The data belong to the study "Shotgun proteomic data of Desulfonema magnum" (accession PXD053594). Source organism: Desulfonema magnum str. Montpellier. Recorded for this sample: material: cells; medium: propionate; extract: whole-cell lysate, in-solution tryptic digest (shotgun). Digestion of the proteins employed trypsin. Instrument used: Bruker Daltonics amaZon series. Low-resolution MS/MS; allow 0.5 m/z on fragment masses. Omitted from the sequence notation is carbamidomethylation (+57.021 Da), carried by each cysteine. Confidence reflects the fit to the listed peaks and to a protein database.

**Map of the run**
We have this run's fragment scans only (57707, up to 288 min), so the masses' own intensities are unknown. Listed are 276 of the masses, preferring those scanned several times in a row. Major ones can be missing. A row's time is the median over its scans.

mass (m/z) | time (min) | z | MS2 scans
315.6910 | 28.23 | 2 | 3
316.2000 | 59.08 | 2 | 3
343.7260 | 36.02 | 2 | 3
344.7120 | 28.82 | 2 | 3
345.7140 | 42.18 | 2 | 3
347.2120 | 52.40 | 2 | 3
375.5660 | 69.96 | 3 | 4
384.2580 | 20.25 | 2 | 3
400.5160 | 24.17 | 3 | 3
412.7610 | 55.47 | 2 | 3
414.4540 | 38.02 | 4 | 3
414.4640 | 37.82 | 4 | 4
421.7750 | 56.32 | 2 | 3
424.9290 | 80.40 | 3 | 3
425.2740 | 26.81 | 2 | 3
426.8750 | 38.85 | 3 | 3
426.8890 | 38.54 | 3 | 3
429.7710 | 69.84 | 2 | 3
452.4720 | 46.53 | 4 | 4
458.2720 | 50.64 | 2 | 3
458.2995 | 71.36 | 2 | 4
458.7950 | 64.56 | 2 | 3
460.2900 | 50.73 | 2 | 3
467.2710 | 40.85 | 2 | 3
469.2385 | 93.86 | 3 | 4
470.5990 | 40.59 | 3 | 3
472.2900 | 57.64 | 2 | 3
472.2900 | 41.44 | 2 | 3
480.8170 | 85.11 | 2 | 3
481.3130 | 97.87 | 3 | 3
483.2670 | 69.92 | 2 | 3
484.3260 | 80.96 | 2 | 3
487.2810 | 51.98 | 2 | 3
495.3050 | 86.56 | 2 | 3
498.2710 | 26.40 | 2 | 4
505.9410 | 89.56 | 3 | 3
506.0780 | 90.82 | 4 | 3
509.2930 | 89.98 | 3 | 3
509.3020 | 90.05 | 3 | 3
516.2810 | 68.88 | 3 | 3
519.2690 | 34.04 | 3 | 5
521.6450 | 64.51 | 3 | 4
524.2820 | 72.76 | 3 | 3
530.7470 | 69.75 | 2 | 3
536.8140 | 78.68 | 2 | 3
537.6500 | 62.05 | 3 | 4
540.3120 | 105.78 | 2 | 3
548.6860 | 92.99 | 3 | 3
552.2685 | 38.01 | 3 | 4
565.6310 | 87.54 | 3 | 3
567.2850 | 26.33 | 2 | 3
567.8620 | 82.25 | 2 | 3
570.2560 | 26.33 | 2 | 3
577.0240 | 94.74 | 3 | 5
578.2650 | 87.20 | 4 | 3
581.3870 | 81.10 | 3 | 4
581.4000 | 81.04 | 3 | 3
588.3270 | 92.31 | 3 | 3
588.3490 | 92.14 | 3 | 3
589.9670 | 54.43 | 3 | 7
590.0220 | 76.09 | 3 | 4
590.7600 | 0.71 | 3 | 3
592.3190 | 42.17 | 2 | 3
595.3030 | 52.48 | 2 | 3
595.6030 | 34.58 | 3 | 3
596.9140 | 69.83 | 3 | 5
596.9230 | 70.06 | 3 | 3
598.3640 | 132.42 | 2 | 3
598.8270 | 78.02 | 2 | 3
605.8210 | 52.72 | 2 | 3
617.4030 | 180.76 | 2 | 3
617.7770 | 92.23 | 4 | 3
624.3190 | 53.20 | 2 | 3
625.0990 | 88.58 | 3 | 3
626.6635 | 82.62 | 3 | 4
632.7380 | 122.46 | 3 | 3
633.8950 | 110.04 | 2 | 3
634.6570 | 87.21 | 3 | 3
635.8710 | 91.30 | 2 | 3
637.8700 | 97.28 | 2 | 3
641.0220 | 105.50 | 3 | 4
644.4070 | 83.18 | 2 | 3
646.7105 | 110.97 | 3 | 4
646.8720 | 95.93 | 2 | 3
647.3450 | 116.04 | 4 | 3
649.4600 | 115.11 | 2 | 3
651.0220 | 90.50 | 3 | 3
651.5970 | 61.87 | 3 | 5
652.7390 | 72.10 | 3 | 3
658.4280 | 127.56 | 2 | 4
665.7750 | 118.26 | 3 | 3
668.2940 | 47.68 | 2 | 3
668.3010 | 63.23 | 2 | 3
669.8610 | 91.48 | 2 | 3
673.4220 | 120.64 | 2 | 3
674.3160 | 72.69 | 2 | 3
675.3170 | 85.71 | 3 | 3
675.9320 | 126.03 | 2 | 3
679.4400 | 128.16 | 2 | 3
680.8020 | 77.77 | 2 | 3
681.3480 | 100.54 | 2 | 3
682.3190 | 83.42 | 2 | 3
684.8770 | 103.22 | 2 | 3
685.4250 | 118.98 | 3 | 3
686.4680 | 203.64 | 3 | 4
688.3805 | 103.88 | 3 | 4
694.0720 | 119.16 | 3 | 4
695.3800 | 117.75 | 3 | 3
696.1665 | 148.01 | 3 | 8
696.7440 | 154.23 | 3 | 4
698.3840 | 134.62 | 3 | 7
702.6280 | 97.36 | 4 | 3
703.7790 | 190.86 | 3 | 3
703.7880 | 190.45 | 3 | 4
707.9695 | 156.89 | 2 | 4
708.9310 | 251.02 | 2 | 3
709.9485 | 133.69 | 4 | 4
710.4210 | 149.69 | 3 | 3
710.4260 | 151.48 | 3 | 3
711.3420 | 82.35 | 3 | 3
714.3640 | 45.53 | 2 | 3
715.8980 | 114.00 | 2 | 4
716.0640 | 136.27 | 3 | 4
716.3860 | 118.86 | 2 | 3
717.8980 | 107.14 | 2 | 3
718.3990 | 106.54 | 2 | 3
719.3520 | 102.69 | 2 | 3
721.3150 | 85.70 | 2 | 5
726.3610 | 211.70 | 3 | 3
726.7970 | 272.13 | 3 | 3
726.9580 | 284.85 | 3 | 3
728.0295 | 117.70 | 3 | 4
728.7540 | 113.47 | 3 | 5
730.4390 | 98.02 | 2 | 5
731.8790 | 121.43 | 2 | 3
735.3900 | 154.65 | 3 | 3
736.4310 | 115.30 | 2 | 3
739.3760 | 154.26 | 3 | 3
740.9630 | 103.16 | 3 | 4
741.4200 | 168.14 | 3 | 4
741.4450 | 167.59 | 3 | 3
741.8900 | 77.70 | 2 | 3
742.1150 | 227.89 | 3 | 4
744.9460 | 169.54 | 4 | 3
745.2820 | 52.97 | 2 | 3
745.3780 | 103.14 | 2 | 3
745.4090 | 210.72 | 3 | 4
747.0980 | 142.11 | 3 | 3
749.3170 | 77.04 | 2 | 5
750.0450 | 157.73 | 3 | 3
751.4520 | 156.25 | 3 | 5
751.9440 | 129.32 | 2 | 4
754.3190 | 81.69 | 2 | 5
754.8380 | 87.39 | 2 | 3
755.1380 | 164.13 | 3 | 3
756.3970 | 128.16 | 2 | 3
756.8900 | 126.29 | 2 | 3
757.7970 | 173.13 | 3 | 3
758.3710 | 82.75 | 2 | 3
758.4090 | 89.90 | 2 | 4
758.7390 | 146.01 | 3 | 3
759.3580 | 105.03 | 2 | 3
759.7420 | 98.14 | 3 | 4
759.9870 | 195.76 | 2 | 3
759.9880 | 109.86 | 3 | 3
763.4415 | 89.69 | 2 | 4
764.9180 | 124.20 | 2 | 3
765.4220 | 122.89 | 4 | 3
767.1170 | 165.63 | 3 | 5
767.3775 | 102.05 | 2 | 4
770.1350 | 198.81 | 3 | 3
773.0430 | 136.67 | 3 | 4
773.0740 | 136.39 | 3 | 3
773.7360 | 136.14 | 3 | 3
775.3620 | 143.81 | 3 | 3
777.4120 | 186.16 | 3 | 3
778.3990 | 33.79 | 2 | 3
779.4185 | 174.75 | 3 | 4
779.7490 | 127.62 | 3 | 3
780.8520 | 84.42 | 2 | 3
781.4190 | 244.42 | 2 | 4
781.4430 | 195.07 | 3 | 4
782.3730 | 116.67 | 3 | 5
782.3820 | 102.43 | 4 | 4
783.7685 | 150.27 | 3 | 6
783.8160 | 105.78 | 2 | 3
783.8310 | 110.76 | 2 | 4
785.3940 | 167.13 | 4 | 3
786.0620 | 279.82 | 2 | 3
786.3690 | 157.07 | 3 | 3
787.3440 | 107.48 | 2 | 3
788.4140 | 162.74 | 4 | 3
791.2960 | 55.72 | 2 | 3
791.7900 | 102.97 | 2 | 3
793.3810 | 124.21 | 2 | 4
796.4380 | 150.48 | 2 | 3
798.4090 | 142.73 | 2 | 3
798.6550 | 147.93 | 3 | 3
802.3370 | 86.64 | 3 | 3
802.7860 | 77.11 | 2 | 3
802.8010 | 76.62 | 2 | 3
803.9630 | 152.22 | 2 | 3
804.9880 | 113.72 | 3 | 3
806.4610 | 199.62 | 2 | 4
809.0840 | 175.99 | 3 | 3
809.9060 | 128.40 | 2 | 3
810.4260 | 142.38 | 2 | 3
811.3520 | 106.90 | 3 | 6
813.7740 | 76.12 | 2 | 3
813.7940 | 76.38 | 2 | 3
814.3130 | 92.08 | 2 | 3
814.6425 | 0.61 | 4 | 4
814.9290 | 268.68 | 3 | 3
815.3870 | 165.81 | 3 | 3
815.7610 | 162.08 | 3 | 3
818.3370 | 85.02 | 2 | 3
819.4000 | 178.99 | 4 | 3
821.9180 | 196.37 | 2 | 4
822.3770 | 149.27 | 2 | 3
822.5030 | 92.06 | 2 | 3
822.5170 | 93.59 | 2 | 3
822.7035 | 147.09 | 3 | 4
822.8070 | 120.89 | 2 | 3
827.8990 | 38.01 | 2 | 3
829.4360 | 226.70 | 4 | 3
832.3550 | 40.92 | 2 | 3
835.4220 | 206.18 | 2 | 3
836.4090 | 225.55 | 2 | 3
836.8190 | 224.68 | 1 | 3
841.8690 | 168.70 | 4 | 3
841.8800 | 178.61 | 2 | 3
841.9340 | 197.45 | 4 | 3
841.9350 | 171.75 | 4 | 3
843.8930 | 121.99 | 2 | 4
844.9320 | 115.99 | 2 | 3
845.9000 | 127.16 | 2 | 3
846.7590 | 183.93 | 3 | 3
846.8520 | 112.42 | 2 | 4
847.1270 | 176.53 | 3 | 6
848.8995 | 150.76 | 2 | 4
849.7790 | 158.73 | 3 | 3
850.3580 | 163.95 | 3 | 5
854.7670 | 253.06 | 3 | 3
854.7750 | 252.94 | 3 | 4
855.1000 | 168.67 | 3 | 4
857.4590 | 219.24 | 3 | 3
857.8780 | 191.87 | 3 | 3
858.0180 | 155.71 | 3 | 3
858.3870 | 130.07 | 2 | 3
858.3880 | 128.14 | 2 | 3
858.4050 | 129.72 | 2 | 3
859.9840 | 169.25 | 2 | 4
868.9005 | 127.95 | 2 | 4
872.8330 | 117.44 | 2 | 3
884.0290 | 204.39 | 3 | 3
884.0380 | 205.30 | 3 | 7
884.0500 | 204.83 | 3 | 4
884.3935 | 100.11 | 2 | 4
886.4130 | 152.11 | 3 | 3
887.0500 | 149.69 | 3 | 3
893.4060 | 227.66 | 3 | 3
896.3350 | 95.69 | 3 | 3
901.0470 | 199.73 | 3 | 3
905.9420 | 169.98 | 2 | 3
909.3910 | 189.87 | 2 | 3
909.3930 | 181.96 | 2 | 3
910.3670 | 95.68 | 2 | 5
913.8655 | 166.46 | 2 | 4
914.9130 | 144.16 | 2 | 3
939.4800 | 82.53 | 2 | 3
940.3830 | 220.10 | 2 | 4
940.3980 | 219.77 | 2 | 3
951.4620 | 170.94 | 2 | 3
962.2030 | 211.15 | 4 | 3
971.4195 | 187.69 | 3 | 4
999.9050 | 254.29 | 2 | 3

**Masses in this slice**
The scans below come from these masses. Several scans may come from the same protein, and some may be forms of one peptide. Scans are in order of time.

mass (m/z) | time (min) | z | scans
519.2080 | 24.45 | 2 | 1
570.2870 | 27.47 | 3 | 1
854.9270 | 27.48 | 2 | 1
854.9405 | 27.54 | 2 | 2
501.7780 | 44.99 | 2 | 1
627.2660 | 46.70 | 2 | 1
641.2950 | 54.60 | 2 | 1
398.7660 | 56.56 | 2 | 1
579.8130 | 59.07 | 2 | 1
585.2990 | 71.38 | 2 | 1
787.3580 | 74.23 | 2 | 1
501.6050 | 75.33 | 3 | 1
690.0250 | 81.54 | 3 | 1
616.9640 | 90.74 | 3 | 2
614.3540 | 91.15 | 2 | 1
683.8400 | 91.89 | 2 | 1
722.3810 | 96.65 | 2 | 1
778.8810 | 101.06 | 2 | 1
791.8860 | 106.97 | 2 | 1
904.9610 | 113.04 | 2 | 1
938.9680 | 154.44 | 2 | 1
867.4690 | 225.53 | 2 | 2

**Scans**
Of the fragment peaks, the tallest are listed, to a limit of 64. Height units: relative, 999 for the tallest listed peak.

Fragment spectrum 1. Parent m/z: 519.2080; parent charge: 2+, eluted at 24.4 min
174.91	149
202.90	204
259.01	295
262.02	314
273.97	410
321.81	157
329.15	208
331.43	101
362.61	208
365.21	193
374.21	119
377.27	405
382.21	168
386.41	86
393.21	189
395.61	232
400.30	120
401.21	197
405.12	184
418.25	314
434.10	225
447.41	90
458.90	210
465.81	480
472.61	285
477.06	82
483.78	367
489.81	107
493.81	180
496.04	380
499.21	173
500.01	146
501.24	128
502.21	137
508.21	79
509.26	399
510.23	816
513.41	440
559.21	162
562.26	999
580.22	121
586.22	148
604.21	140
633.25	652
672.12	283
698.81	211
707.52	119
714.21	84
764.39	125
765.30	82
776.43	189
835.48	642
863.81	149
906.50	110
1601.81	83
Assignments: a2 at 174.91 | b2 at 202.90 | y2 at 262.02 | b3 at 273.97 | y3 at 377.27 | b4 at 405.12 | y8²⁺ at 418.25 | y4 at 434.10 | precursor-H2O²⁺ at 510.23 | y5 at 562.26 | b6-H2O at 586.22 | b6 at 604.21 | y6 at 633.25 | y7 at 764.39 | b8 at 776.43 | y8 at 835.48 | y9 at 906.50
Likeliest peptide: MAAMAQGDDK
Conf.: very strong
Source protein: Acetyl-CoA decarbonylase/synthase complex, subunit delta (cdhD, A0A975BGJ1)

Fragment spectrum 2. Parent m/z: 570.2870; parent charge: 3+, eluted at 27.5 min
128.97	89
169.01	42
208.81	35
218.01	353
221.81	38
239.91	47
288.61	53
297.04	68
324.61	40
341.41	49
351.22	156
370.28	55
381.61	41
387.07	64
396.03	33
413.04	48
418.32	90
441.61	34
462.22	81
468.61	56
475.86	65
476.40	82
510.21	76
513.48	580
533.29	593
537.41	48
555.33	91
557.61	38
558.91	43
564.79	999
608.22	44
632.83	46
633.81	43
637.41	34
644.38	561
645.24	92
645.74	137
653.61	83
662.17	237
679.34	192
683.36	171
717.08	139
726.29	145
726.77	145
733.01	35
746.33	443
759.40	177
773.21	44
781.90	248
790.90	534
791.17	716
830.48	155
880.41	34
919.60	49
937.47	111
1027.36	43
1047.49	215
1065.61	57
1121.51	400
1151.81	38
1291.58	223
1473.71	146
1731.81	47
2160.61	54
Assignments: y2 at 218.01 | b3-NH3 at 370.28 | b3 at 387.07 | y4 at 418.32 | y13³⁺ at 441.61 | b9²⁺ at 475.86 | y10²⁺ at 513.48 | b10²⁺ at 533.29 | b5-H2O at 537.41 | b5 at 555.33 | b12-H2O²⁺ at 637.41 | y6 at 644.38 | y6 iso1 at 645.24 | y13²⁺ at 662.17 | b6 at 683.36 | y14²⁺ at 726.29 | b14²⁺ at 746.33 | y7 at 759.40 | b15²⁺ or y15-H2O²⁺ at 781.90 | y15²⁺ at 791.17 | y8 at 830.48 | b10-H2O at 1047.49 | b10 at 1065.61 | b12 at 1291.58 | b14-H2O at 1473.71
Likeliest peptide: KEEPAKPVADPEAEAK
Conf.: very strong
Source protein: Acetyl-CoA decarbonylase/synthase complex, subunit delta (cdhD, A0A975BGJ1)

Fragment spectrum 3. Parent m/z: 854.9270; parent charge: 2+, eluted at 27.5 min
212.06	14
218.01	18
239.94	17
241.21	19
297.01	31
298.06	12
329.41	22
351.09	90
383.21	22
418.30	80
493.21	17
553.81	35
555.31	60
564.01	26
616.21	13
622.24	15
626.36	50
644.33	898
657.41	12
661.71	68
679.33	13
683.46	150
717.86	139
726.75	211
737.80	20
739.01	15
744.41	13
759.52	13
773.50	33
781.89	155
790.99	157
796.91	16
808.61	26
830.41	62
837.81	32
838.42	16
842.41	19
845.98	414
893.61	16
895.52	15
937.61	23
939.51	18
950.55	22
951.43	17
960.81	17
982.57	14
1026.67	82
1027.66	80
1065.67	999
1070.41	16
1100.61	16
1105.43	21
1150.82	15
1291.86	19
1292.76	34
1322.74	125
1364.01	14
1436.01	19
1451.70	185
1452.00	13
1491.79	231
Same neutral mass as scan 2, in a different charge state and at about the same time. Shared peaks include that scan's b5, b6, b10, y4, y6, y8, y14²⁺ and y15²⁺.
Assignments: b2-NH3 at 241.21 | y4 at 418.30 | b5 at 555.31 | y6-H2O at 626.36 | y6 at 644.33 | b6 at 683.46 | y14-H2O²⁺ or y14-NH3²⁺ at 717.86 | y14²⁺ at 726.75 | b15²⁺ or y15-H2O²⁺ at 781.89 | y15²⁺ at 790.99 | y8 at 830.41 | precursor-H2O²⁺ at 845.98 | b9 at 950.55 | y10 at 1026.67 | b10 at 1065.67 | y13 at 1322.74 | y14 at 1451.70 | b14 at 1491.79
Likeliest peptide: KEEPAKPVADPEAEAK
Conf.: very strong
Source protein: Acetyl-CoA decarbonylase/synthase complex, subunit delta (cdhD, A0A975BGJ1)

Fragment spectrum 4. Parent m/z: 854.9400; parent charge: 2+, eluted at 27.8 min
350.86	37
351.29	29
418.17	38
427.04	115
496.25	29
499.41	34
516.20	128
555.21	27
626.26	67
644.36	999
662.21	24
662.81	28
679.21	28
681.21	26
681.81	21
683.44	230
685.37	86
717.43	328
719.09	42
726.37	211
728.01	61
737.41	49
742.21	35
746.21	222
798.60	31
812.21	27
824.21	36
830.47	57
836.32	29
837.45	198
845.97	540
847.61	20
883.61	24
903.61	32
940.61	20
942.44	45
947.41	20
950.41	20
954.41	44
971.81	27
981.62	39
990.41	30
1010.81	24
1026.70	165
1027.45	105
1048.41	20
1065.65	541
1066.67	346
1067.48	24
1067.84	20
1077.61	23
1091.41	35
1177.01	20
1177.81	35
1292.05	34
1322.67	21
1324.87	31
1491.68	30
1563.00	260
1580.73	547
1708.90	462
The same precursor as scan 3 and at about the same time. Recurring here: scan 3's b10, b14, y4, y6, y8, y10, y13 and y14²⁺.
Assignments: y4 at 418.17 | b5 at 555.21 | y6 at 644.36 | b6 at 683.44 | y14-H2O²⁺ at 717.43 | y14²⁺ at 726.37 | y8 at 830.47 | precursor-H2O²⁺ at 845.97 | y10 at 1026.70 | b10 at 1065.65 | b10 iso1 at 1066.67 | y13 at 1322.67 | b14 at 1491.68 | b15 at 1563.00 | y15 at 1580.73
Likeliest peptide: KEEPAKPVADPEAEAK
Conf.: very strong
Source protein: Acetyl-CoA decarbonylase/synthase complex, subunit delta (cdhD, A0A975BGJ1)

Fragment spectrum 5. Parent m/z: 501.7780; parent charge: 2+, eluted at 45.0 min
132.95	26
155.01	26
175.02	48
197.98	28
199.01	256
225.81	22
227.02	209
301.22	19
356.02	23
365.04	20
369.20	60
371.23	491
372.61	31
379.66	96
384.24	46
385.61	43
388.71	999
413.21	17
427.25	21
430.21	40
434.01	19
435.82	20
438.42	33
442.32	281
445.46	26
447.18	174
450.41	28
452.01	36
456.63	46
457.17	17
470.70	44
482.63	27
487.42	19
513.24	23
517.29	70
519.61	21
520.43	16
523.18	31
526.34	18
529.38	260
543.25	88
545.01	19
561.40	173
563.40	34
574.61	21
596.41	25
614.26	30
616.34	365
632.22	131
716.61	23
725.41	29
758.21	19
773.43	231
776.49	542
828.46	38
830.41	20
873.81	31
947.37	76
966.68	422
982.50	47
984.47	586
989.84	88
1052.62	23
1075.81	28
Assignments: y1 at 175.02 | a2 at 199.01 | b2 at 227.02 | b3-H2O at 369.20 | y3 at 371.23 | y7-H2O²⁺ at 379.66 | y7²⁺ at 388.71 | y4 at 442.32 | y8²⁺ at 445.46 | y5 at 529.38 | b5-H2O at 543.25 | b5 at 561.40 | b6-H2O at 614.26 | y6 at 616.34 | b6 at 632.22 | y7 at 776.49 | b8 at 828.46
Likeliest peptide: LLCSSAPVR
Conf.: very strong
Source protein: AMP-dependent synthetase/ligase (dnm_067740, A0A975BSC3)

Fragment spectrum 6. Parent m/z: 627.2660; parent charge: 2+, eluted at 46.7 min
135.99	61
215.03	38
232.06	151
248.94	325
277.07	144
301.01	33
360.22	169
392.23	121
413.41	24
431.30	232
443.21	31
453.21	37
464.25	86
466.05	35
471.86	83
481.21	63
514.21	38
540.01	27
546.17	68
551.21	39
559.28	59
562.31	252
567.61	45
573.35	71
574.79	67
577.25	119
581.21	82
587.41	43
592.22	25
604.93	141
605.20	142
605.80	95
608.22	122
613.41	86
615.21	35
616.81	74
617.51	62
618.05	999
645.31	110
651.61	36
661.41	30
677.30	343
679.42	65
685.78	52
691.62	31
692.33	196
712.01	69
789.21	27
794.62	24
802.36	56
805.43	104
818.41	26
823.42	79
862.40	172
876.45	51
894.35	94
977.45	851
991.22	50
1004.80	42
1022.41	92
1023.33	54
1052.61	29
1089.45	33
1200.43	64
Assignments: y2-NH3 at 215.03 | y2 at 232.06 | b2 at 277.07 | y3 at 360.22 | b3 at 392.23 | y4 at 431.30 | b5-H2O at 559.28 | y5 at 562.31 | b5 at 577.25 | precursor-H2O²⁺ at 618.05 | y6 at 677.30 | b6 at 692.33 | y7 at 805.43 | b7 at 823.42 | y8 at 862.40 | b8-H2O at 876.45 | b8 at 894.35 | y9 at 977.45 | b9 at 1022.41 | b9 iso1 at 1023.33
Likeliest peptide: YIDGQDMAQGR
Conf.: very strong
Source protein: 4Fe-4S dicluster domain-containing protein (dnm_090980, A0A975BWC6)

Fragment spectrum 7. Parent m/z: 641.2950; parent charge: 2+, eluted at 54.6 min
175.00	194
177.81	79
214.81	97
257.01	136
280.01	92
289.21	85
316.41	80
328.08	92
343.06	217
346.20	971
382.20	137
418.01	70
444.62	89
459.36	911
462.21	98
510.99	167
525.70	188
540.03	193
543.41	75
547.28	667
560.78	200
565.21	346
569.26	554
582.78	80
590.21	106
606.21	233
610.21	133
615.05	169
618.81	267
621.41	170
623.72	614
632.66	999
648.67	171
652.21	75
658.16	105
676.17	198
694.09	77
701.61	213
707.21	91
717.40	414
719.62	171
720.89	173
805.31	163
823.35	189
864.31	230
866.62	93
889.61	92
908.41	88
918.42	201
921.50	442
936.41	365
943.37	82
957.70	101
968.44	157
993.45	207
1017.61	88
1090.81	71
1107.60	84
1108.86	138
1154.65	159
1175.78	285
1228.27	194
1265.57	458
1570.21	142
Assignments: y1 at 175.00 | y2 at 289.21 | b4-H2O at 343.06 | y3 at 346.20 | b5 at 418.01 | y4 at 459.36 | y9²⁺ at 525.70 | b6-H2O at 547.28 | b6 at 565.21 | y10²⁺ at 569.26 | precursor-H2O²⁺ at 632.66 | y6 at 717.40 | b8-H2O at 805.31 | b8 at 823.35 | y7 at 864.31 | a9 at 908.41 | b9-H2O at 918.42 | y8 at 921.50 | b9 at 936.41 | b10 at 993.45 | b11 at 1107.60
Likeliest peptide: SGSEGFEEIGNR
Conf.: very strong
Source protein: HTH domain-containing protein, Cro/C1-type (dnm_037060, A0A975GNE3)

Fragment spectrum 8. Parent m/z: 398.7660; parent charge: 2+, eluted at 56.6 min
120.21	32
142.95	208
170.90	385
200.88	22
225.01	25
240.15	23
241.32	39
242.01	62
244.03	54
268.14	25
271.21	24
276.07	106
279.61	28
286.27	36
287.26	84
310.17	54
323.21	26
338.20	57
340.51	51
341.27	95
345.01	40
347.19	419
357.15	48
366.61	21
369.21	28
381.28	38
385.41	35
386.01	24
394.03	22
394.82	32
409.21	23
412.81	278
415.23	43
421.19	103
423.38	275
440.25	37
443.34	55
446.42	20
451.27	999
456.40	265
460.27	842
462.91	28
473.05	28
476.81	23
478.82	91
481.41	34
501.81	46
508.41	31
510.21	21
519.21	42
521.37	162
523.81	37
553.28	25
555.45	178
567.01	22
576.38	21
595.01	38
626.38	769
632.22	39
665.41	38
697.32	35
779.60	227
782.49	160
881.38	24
Assignments: a2 at 142.95 | b2 at 170.90 | b3 at 242.01 | y2 at 244.03 | b4-H2O at 323.21 | b4 at 341.27 | y3 at 357.15 | b5 at 440.25 | y4 at 456.40 | b6 at 553.28 | y5 at 555.45 | y6 at 626.38 | y7 at 697.32
Likeliest peptide: VAAVVIPK
Conf.: strong
Source protein: AMP-dependent synthetase/ligase (dnm_067740, A0A975BSC3)

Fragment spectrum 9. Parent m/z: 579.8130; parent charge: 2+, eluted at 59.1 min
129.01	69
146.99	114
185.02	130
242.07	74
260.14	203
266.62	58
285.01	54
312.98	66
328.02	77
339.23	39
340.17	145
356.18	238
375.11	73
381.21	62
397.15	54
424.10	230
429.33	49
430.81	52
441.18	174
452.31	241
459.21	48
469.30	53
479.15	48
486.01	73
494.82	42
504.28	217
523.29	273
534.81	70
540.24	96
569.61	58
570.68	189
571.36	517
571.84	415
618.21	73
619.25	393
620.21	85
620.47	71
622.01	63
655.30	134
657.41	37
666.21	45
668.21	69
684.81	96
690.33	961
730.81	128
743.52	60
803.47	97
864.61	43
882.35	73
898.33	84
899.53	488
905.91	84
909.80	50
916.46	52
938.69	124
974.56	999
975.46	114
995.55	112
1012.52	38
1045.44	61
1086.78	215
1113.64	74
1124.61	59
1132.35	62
Assignments: y1-H2O at 129.01 | y1 at 146.99 | b2 at 185.02 | y2 at 260.14 | b4-NH3 at 339.23 | b4 at 356.18 | y3 at 375.11 | b5-NH3 at 452.31 | y8²⁺ at 459.21 | b5 at 469.30 | y4 at 504.28 | b6-NH3 or y10²⁺ at 523.29 | b6 at 540.24 | precursor-H2O²⁺ at 570.68 | y5 at 619.25 | y5 iso1 at 620.21 | b7 at 655.30 | y6 at 690.33 | y7 at 803.47 | b9-NH3 at 882.35 | b9 at 899.53 | y9 at 974.56 | y9 iso1 at 975.46 | b10 at 1012.52 | y10 at 1045.44
Likeliest peptide: IAGNLADEDIK
Conf.: very strong
Source protein: DUF35 (dnm_055570, A0A975GPZ0)

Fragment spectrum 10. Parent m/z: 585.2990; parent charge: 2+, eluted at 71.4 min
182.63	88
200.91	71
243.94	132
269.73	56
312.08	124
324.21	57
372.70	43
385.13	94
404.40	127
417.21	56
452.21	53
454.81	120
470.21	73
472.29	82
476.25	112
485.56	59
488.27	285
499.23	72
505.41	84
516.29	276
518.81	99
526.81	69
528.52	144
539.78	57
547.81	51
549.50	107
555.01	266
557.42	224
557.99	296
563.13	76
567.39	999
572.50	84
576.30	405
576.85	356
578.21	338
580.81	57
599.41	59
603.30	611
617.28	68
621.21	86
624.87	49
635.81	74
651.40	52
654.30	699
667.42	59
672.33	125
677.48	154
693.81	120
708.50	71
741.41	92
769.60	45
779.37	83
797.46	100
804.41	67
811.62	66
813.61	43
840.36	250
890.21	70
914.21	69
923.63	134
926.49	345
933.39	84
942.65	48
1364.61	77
Assignments: b3-H2O at 312.08 | y4-H2O at 452.21 | y4 at 470.21 | y8-H2O²⁺ at 476.25 | a4 at 488.27 | b4-NH3 at 499.23 | b4 at 516.29 | y5 at 567.39 | precursor-H2O²⁺ at 576.30 | b5 at 603.30 | y6 at 654.30 | a6 at 672.33 | b7-H2O at 779.37 | b7 at 797.46 | y7 at 840.36 | b8 at 926.49
Likeliest peptide: LSEWSPPEPK
Conf.: very strong
Source protein: Dihydroxy-acid dehydratase (ilvD, A0A975BHA7)

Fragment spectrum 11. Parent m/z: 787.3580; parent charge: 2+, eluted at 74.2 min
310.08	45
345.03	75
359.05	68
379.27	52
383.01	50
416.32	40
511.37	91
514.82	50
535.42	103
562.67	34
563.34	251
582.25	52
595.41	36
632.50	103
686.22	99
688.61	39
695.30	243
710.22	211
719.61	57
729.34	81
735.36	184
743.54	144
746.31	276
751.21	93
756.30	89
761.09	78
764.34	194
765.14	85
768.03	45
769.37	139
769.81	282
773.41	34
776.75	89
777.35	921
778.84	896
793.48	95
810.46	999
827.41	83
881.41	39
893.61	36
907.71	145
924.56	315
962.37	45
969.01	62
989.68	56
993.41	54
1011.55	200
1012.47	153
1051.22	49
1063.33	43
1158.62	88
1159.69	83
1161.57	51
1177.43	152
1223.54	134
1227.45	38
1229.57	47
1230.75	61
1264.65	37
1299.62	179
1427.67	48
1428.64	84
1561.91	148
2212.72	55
Assignments: y3-H2O at 379.27 | b4 at 416.32 | y4 at 511.37 | a5 at 535.42 | b5 at 563.34 | y5-NH3 at 595.41 | y12²⁺ or y6-H2O at 695.30 | b7-H2O at 746.31 | b7 at 764.34 | b7 iso1 at 765.14 | precursor-H2O²⁺ at 778.84 | y7-NH3 at 793.48 | y7 at 810.46 | y8 at 924.56 | b9 at 962.37 | y9-H2O at 993.41 | y9 at 1011.55 | y9 iso1 at 1012.47 | y10 at 1158.62 | y11 at 1229.57 | b12 at 1264.65 | b13 at 1427.67
Likeliest peptide: ALCAFSNPTTNSYK
Conf.: very strong
Source protein: Glutamine synthetase (glnA, A0A975GRT3)

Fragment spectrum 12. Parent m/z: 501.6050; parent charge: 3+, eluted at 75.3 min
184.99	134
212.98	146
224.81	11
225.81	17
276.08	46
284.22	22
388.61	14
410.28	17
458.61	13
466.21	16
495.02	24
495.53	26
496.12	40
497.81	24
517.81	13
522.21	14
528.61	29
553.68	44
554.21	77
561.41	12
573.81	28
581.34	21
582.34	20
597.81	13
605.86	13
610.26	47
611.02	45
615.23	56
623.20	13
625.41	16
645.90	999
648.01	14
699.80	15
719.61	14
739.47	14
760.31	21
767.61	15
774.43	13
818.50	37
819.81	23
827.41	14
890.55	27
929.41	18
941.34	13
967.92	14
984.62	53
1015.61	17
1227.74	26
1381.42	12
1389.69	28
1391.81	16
Assignments: a2 at 184.99 | b2 at 212.98 | y2 at 276.08 | b3 at 284.22 | y9²⁺ at 554.21 | y10²⁺ at 610.26 | y11²⁺ at 645.90 | y7 at 890.55 | b9 at 984.62 | b11 at 1227.74 | y12 at 1389.69
Likeliest peptide: LVALTDEIEKDEK
Conf.: very strong
Source protein: 4Fe-4S dicluster domain-containing protein (dnm_090980, A0A975BWC6)

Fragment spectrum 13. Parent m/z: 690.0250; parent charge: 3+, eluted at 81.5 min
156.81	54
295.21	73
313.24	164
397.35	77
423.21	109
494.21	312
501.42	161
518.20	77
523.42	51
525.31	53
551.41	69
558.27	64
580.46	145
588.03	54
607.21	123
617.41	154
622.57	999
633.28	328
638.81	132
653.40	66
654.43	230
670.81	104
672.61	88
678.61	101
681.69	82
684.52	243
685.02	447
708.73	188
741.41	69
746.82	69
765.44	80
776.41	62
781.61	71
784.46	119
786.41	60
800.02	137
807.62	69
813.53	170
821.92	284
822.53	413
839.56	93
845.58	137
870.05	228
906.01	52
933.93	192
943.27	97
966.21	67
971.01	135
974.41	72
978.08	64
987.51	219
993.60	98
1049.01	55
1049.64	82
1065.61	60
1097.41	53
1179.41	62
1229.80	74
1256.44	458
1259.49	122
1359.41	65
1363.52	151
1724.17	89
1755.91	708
Assignments: b3-H2O at 295.21 | b3 at 313.24 | y8²⁺ at 494.21 | y4 at 501.42 | b5-NH3 at 523.42 | y9²⁺ at 558.27 | b6 at 653.40 | y11²⁺ at 708.73 | y6-H2O at 741.41 | b13²⁺ at 784.46 | y13²⁺ at 821.92 | b7 at 839.56 | y15-H2O²⁺ or y15-NH3²⁺ at 933.93 | y16²⁺ at 978.08 | y8 at 987.51 | y10 at 1229.80 | b14 at 1724.17 | y14 at 1755.91
Likeliest peptide: LAQLNLWNKPMEERPTK
Conf.: very strong
Source protein: CGGC domain-containing protein (dnm_011430, A0A975GLT2)

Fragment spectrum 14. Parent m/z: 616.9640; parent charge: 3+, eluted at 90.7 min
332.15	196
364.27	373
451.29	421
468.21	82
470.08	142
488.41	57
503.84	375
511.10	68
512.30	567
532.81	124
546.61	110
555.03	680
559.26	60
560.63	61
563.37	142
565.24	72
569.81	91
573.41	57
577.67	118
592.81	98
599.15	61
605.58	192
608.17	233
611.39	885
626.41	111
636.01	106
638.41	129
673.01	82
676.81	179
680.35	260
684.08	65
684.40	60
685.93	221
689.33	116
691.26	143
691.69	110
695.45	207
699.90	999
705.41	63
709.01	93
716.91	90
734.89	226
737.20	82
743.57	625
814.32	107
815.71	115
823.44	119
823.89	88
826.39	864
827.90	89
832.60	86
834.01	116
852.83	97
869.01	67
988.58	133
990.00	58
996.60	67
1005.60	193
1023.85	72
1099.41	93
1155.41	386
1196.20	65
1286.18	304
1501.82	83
Assignments: y3 at 364.27 | y4 at 451.29 | b9²⁺ at 512.30 | b10²⁺ at 577.67 | precursor-H2O³⁺ at 611.39 | y6 at 695.45 | b12²⁺ at 699.90 | b13²⁺ at 743.57 | b14²⁺ at 823.44 | y7 at 826.39 | y14²⁺ at 827.90 | b9-H2O at 1005.60
Likeliest peptide: GHFQPNQTIMMLSCGK
Conf.: strong
Source protein: Pyridoxal-phosphate dependent enzyme domain-containing protein (dnm_022990, A0A975GMX3)

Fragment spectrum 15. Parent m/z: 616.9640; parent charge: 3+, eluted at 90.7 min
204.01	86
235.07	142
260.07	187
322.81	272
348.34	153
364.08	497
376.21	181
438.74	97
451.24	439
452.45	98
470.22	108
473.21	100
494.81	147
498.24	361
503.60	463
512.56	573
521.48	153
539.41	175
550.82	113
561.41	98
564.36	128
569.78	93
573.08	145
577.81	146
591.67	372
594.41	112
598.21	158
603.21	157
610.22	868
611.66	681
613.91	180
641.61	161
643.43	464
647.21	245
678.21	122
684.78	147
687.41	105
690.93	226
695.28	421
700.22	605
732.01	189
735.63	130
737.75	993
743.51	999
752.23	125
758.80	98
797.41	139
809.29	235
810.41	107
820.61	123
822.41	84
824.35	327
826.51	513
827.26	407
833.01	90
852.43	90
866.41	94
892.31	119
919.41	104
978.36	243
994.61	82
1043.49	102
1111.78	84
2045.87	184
The same precursor as scan 14 and at about the same time. Recurring here: that scan's b9²⁺, b10²⁺, b12²⁺, b13²⁺, y3, y4, y6 and y7.
Assignments: y2 at 204.01 | y6²⁺ at 348.34 | y3 at 364.08 | y4 at 451.24 | b4 or y8²⁺ at 470.22 | b9-H2O²⁺ or b9-NH3²⁺ at 503.60 | b9²⁺ at 512.56 | y5 at 564.36 | b10²⁺ at 577.81 | y15³⁺ at 598.21 | y11²⁺ at 641.61 | b11²⁺ at 643.43 | y6-NH3 at 678.21 | y6 at 695.28 | b12²⁺ at 700.22 | b13²⁺ at 743.51 | b7 at 809.29 | b7 iso1 at 810.41 | y7 at 826.51 | b8-H2O at 892.31
Likeliest peptide: GHFQPNQTIMMLSCGK
Conf.: very strong
Source protein: Pyridoxal-phosphate dependent enzyme domain-containing protein (dnm_022990, A0A975GMX3)

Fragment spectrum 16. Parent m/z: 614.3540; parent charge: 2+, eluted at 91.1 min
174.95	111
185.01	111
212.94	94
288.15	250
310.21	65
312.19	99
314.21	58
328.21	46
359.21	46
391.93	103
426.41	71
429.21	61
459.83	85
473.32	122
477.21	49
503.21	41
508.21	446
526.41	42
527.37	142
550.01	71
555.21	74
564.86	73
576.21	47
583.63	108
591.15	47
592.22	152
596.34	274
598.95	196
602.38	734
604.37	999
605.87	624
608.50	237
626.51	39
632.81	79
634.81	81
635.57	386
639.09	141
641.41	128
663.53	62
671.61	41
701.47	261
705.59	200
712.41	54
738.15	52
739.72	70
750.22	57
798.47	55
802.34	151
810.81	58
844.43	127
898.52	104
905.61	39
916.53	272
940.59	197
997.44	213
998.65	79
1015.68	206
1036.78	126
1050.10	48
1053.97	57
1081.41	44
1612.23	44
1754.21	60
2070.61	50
Assignments: y2 at 288.15 | b3 at 312.19 | y3 at 359.21 | b4 at 426.41 | y4 at 473.32 | y9²⁺ at 508.21 | b5 at 527.37 | y10²⁺ at 564.86 | y5 at 602.38 | b6-H2O at 608.50 | b6 at 626.51 | y6 at 701.47 | y7 at 802.34 | y8-H2O at 898.52 | y8 at 916.53 | b9 at 940.59 | y9 at 1015.68
Likeliest peptide: VLVNTVENALR
Conf.: very strong
Source protein: 2-amino-3,7-dideoxy-D-threo-hept-6-ulosonate synthase (aroA', A0A975BV66)

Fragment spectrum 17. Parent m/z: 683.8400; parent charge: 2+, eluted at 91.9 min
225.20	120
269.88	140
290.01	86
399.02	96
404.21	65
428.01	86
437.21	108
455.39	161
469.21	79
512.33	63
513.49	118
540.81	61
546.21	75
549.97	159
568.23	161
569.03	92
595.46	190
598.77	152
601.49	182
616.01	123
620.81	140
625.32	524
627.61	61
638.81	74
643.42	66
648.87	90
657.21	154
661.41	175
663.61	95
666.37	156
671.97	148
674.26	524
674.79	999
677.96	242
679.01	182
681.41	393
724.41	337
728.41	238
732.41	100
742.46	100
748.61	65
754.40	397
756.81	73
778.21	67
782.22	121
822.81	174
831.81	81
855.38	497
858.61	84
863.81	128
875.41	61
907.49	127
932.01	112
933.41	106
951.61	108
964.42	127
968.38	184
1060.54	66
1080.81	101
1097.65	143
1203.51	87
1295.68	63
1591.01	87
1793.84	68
Assignments: y2-NH3 at 290.01 | b4 at 399.02 | y3-NH3 at 437.21 | b5 at 512.33 | y4 at 568.23 | b6-H2O at 595.46 | y10²⁺ at 598.77 | y5 at 625.32 | y11²⁺ at 627.61 | precursor-H2O²⁺ at 674.79 | b7-H2O at 724.41 | b7 at 742.46 | y6 at 754.40 | y7 at 855.38 | y8 at 968.38 | b10 at 1060.54 | y9 at 1097.65 | b11-NH3 at 1203.51
Likeliest peptide: LGVELTEGNFCK
Conf.: very strong
Source protein: 4Fe-4S dicluster domain-containing protein (dnm_090980, A0A975BWC6)

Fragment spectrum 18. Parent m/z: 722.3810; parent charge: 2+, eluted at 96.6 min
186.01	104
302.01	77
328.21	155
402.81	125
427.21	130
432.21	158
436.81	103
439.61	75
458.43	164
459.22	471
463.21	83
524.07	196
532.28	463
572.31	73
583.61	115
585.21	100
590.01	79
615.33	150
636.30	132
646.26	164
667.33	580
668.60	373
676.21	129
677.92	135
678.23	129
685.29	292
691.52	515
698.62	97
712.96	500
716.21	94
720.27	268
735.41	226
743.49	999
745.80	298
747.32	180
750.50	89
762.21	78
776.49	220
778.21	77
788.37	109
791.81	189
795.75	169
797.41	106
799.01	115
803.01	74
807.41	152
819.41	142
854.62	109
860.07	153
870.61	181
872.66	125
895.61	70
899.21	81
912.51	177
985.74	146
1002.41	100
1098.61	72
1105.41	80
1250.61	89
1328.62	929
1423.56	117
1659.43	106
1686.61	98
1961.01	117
Assignments: b3-H2O at 328.21 | y7²⁺ at 436.81 | b4 at 459.22 | y4 at 532.28 | b5 at 572.31 | y10²⁺ at 615.33 | precursor-H2O²⁺ at 712.96 | b7 at 797.41 | y7 at 872.66 | b8-NH3 at 895.61 | b8 at 912.51 | y8 at 985.74 | y9 at 1098.61 | y11 at 1328.62
Likeliest peptide: DVMLIKPDEMPR
Conf.: very strong
Source protein: AMP-dependent synthetase/ligase (dnm_067740, A0A975BSC3)

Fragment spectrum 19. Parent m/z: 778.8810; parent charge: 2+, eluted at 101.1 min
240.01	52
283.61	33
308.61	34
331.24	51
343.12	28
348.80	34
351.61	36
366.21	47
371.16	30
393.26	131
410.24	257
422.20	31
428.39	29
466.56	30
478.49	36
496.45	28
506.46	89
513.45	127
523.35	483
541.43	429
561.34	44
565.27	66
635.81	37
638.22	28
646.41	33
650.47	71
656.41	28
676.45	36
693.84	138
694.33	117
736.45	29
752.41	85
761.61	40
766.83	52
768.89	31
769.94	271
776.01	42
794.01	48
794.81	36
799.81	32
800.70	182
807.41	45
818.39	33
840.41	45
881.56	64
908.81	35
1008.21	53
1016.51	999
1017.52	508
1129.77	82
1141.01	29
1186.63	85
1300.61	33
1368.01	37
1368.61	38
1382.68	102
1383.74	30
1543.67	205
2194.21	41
Assignments: y3 at 331.24 | b4 at 371.16 | b5-H2O at 410.24 | b5 at 428.39 | a6 at 513.45 | b6-H2O at 523.35 | b6 at 541.43 | y5 at 561.34 | y10²⁺ at 565.27 | y12²⁺ at 650.47 | y6 at 676.45 | y13²⁺ at 693.84 | b8 at 752.41 | precursor-H2O²⁺ at 769.94 | b9 at 881.56 | y9 at 1016.51 | y9 iso1 at 1017.52 | y10 at 1129.77 | y11 at 1186.63 | y13-H2O at 1368.61 | b14 at 1382.68 | b14 iso1 at 1383.74
Likeliest peptide: GLSLGIPNEDTEGVR
Conf.: very strong
Source protein: 4Fe-4S dicluster domain-containing protein (dnm_090980, A0A975BWC6)

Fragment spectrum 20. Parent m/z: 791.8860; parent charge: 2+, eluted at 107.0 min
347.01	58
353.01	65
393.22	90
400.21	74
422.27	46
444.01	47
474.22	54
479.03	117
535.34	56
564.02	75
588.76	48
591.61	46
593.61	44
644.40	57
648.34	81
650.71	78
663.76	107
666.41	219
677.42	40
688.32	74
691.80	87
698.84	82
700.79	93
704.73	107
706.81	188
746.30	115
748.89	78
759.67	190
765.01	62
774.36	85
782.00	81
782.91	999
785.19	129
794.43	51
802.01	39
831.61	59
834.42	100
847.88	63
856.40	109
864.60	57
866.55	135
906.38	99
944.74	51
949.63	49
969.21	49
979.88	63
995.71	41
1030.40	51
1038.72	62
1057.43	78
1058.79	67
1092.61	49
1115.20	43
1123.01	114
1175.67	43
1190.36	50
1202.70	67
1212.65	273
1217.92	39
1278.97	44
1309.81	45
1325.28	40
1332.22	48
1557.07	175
Assignments: y3 at 393.22 | a5 at 400.21 | y6-H2O at 648.34 | y12²⁺ at 663.76 | y6 at 666.41 | y13²⁺ at 706.81 | precursor-H2O²⁺ at 782.91 | y8 at 866.55 | y9 at 995.71 | b11-H2O at 1057.43 | y11 at 1212.65
Likeliest peptide: LGSIGCESLGTDFVK
Conf.: very strong
Source protein: AMP-dependent synthetase/ligase (dnm_067740, A0A975BSC3)

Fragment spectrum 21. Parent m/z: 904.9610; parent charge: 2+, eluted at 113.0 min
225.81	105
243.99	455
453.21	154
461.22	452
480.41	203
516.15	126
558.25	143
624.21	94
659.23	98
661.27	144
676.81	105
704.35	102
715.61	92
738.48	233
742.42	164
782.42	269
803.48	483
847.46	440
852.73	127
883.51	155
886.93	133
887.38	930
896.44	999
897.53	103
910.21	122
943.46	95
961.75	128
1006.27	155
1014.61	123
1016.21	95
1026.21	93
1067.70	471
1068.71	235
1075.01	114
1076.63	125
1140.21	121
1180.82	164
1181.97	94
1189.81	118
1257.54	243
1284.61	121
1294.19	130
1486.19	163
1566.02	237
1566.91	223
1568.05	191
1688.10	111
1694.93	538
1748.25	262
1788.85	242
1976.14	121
Assignments: y2 at 243.99 | b4 at 516.15 | y5 at 558.25 | y6 at 659.23 | y13²⁺ at 704.35 | b6 at 742.42 | y8 at 803.48 | y15²⁺ at 847.46 | b7-H2O at 887.38 | precursor-H2O²⁺ at 896.44 | y10 at 1067.70 | y10 iso1 at 1068.71 | y11 at 1180.82 | y11 iso1 at 1181.97 | b14 at 1566.02 | b14 iso1 at 1566.91
Likeliest peptide: DTWILIYTSGTTGRPK
Conf.: very strong
Source protein: AMP-dependent synthetase/ligase (dnm_067740, A0A975BSC3)

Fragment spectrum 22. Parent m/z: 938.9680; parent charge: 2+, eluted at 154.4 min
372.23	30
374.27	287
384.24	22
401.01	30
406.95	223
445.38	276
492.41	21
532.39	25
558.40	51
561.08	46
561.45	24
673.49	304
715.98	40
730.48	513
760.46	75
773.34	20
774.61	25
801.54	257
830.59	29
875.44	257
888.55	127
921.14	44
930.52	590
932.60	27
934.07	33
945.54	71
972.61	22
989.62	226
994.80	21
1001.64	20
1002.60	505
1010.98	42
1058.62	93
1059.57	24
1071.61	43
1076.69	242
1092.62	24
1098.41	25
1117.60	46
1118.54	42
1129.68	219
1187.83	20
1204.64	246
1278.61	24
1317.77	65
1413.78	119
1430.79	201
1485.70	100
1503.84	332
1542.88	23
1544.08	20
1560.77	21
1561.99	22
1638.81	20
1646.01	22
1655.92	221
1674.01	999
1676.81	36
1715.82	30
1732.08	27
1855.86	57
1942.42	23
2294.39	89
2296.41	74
Assignments: y4 at 374.27 | y5 at 445.38 | a5 at 532.39 | y6 at 558.40 | y7 or b6 at 673.49 | y16²⁺ at 715.98 | y8 at 730.48 | b7 at 760.46 | y9 at 801.54 | b8 at 875.44 | y10 at 888.55 | b9 at 932.60 | y11 at 945.54 | b10 at 989.62 | y12 at 1002.60 | b11-H2O at 1058.62 | b11-H2O iso1 at 1059.57 | b11 at 1076.69 | y13 at 1117.60 | b12-H2O at 1129.68 | y14 or b13 at 1204.64 | y15 at 1317.77 | y16-NH3 at 1413.78 | y16 at 1430.79 | b16-H2O at 1485.70 | b16 at 1503.84 | b17-H2O at 1542.88 | b17 at 1560.77 | a18 at 1646.01 | b18-H2O at 1655.92 | b18 at 1674.01
Likeliest peptide: AFIDLLSDGGSAGDIAGIGK
Conf.: very strong
Source protein: Acetyl-CoA decarbonylase/synthase complex, subunit delta (cdhD, A0A975BGJ1)

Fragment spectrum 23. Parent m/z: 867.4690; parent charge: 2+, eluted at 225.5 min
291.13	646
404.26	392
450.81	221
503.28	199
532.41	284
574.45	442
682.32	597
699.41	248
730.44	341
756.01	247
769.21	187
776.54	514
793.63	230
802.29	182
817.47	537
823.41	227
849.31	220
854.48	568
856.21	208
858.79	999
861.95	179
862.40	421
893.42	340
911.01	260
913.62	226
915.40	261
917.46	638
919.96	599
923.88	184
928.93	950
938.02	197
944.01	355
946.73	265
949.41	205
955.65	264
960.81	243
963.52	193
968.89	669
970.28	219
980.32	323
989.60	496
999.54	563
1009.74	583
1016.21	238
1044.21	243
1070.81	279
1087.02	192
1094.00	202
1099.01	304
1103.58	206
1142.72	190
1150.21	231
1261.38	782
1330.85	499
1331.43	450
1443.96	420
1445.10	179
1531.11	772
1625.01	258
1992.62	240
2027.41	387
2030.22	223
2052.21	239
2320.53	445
Assignments: y3 at 291.13 | y4 at 404.26 | y5 at 503.28 | y6 at 574.45 | y8 at 730.44 | y9 at 817.47 | precursor-H2O²⁺ at 858.79 | b8 at 917.46 | b10 at 1103.58 | b11-H2O at 1142.72 | b13 at 1330.85 | b14 at 1443.96 | b14 iso1 at 1445.10
Likeliest peptide: VDLITVFESVGAVLSGK
Conf.: very strong
Source protein: Dihydroxy-acid dehydratase (ilvD, A0A975BHA7)

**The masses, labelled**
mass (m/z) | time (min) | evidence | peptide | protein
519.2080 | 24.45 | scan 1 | MAAMAQGDDK | cdhD
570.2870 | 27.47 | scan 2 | KEEPAKPVADPEAEAK | cdhD
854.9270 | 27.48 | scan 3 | KEEPAKPVADPEAEAK | cdhD
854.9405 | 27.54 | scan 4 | KEEPAKPVADPEAEAK | cdhD
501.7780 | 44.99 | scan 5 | LLCSSAPVR | AMP-dependent synthetase/ligase (A0A975BSC3)
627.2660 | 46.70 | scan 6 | YIDGQDMAQGR | 4Fe-4S dicluster domain-containing protein (A0A975BWC6)
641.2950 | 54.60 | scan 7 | SGSEGFEEIGNR | HTH domain-containing protein, Cro/C1-type (A0A975GNE3)
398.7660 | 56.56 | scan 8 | VAAVVIPK | AMP-dependent synthetase/ligase (A0A975BSC3)
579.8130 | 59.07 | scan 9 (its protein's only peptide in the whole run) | IAGNLADEDIK | DUF35 (A0A975GPZ0) (rests on one peptide)
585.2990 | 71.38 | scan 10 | LSEWSPPEPK | ilvD
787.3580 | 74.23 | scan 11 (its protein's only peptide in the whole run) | ALCAFSNPTTNSYK | glnA (rests on one peptide)
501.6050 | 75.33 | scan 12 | LVALTDEIEKDEK | 4Fe-4S dicluster domain-containing protein (A0A975BWC6)
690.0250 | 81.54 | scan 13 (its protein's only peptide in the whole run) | LAQLNLWNKPMEERPTK | CGGC domain-containing protein (A0A975GLT2) (rests on one peptide)
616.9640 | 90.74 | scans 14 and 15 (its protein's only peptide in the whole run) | GHFQPNQTIMMLSCGK | Pyridoxal-phosphate dependent enzyme domain-containing protein (A0A975GMX3) (rests on one peptide)
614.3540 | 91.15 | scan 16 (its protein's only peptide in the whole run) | VLVNTVENALR | aroA' (rests on one peptide)
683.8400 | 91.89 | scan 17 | LGVELTEGNFCK | 4Fe-4S dicluster domain-containing protein (A0A975BWC6)
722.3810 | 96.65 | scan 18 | DVMLIKPDEMPR | AMP-dependent synthetase/ligase (A0A975BSC3)
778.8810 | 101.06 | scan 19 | GLSLGIPNEDTEGVR | 4Fe-4S dicluster domain-containing protein (A0A975BWC6)
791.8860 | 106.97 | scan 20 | LGSIGCESLGTDFVK | AMP-dependent synthetase/ligase (A0A975BSC3)
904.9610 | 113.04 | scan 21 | DTWILIYTSGTTGRPK | AMP-dependent synthetase/ligase (A0A975BSC3)
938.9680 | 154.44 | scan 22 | AFIDLLSDGGSAGDIAGIGK | cdhD
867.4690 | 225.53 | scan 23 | VDLITVFESVGAVLSGK | ilvD

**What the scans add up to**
- Scans 1, 2, 3, 4 and 22: 3 peptides of Acetyl-CoA decarbonylase/synthase complex, subunit delta (cdhD, A0A975BGJ1). These scans cover residues 230-239, 307-326 and 386-401 of its 516 residues.
- Scans 5, 8, 18, 20 and 21: 5 peptides of AMP-dependent synthetase/ligase (dnm_067740, A0A975BSC3). These scans cover residues 164-179, 285-293, 333-347, 454-461 and 489-500 of its 517 residues.
- Scans 6, 12, 17 and 19: 4 peptides of 4Fe-4S dicluster domain-containing protein (dnm_090980, A0A975BWC6). These scans cover residues 273-287, 483-493, 774-785 and 1047-1059 of its 1413 residues.
- Scans 10 and 23: 2 peptides of Dihydroxy-acid dehydratase (ilvD, A0A975BHA7). These scans cover residues 157-173 and 522-531 of its 553 residues.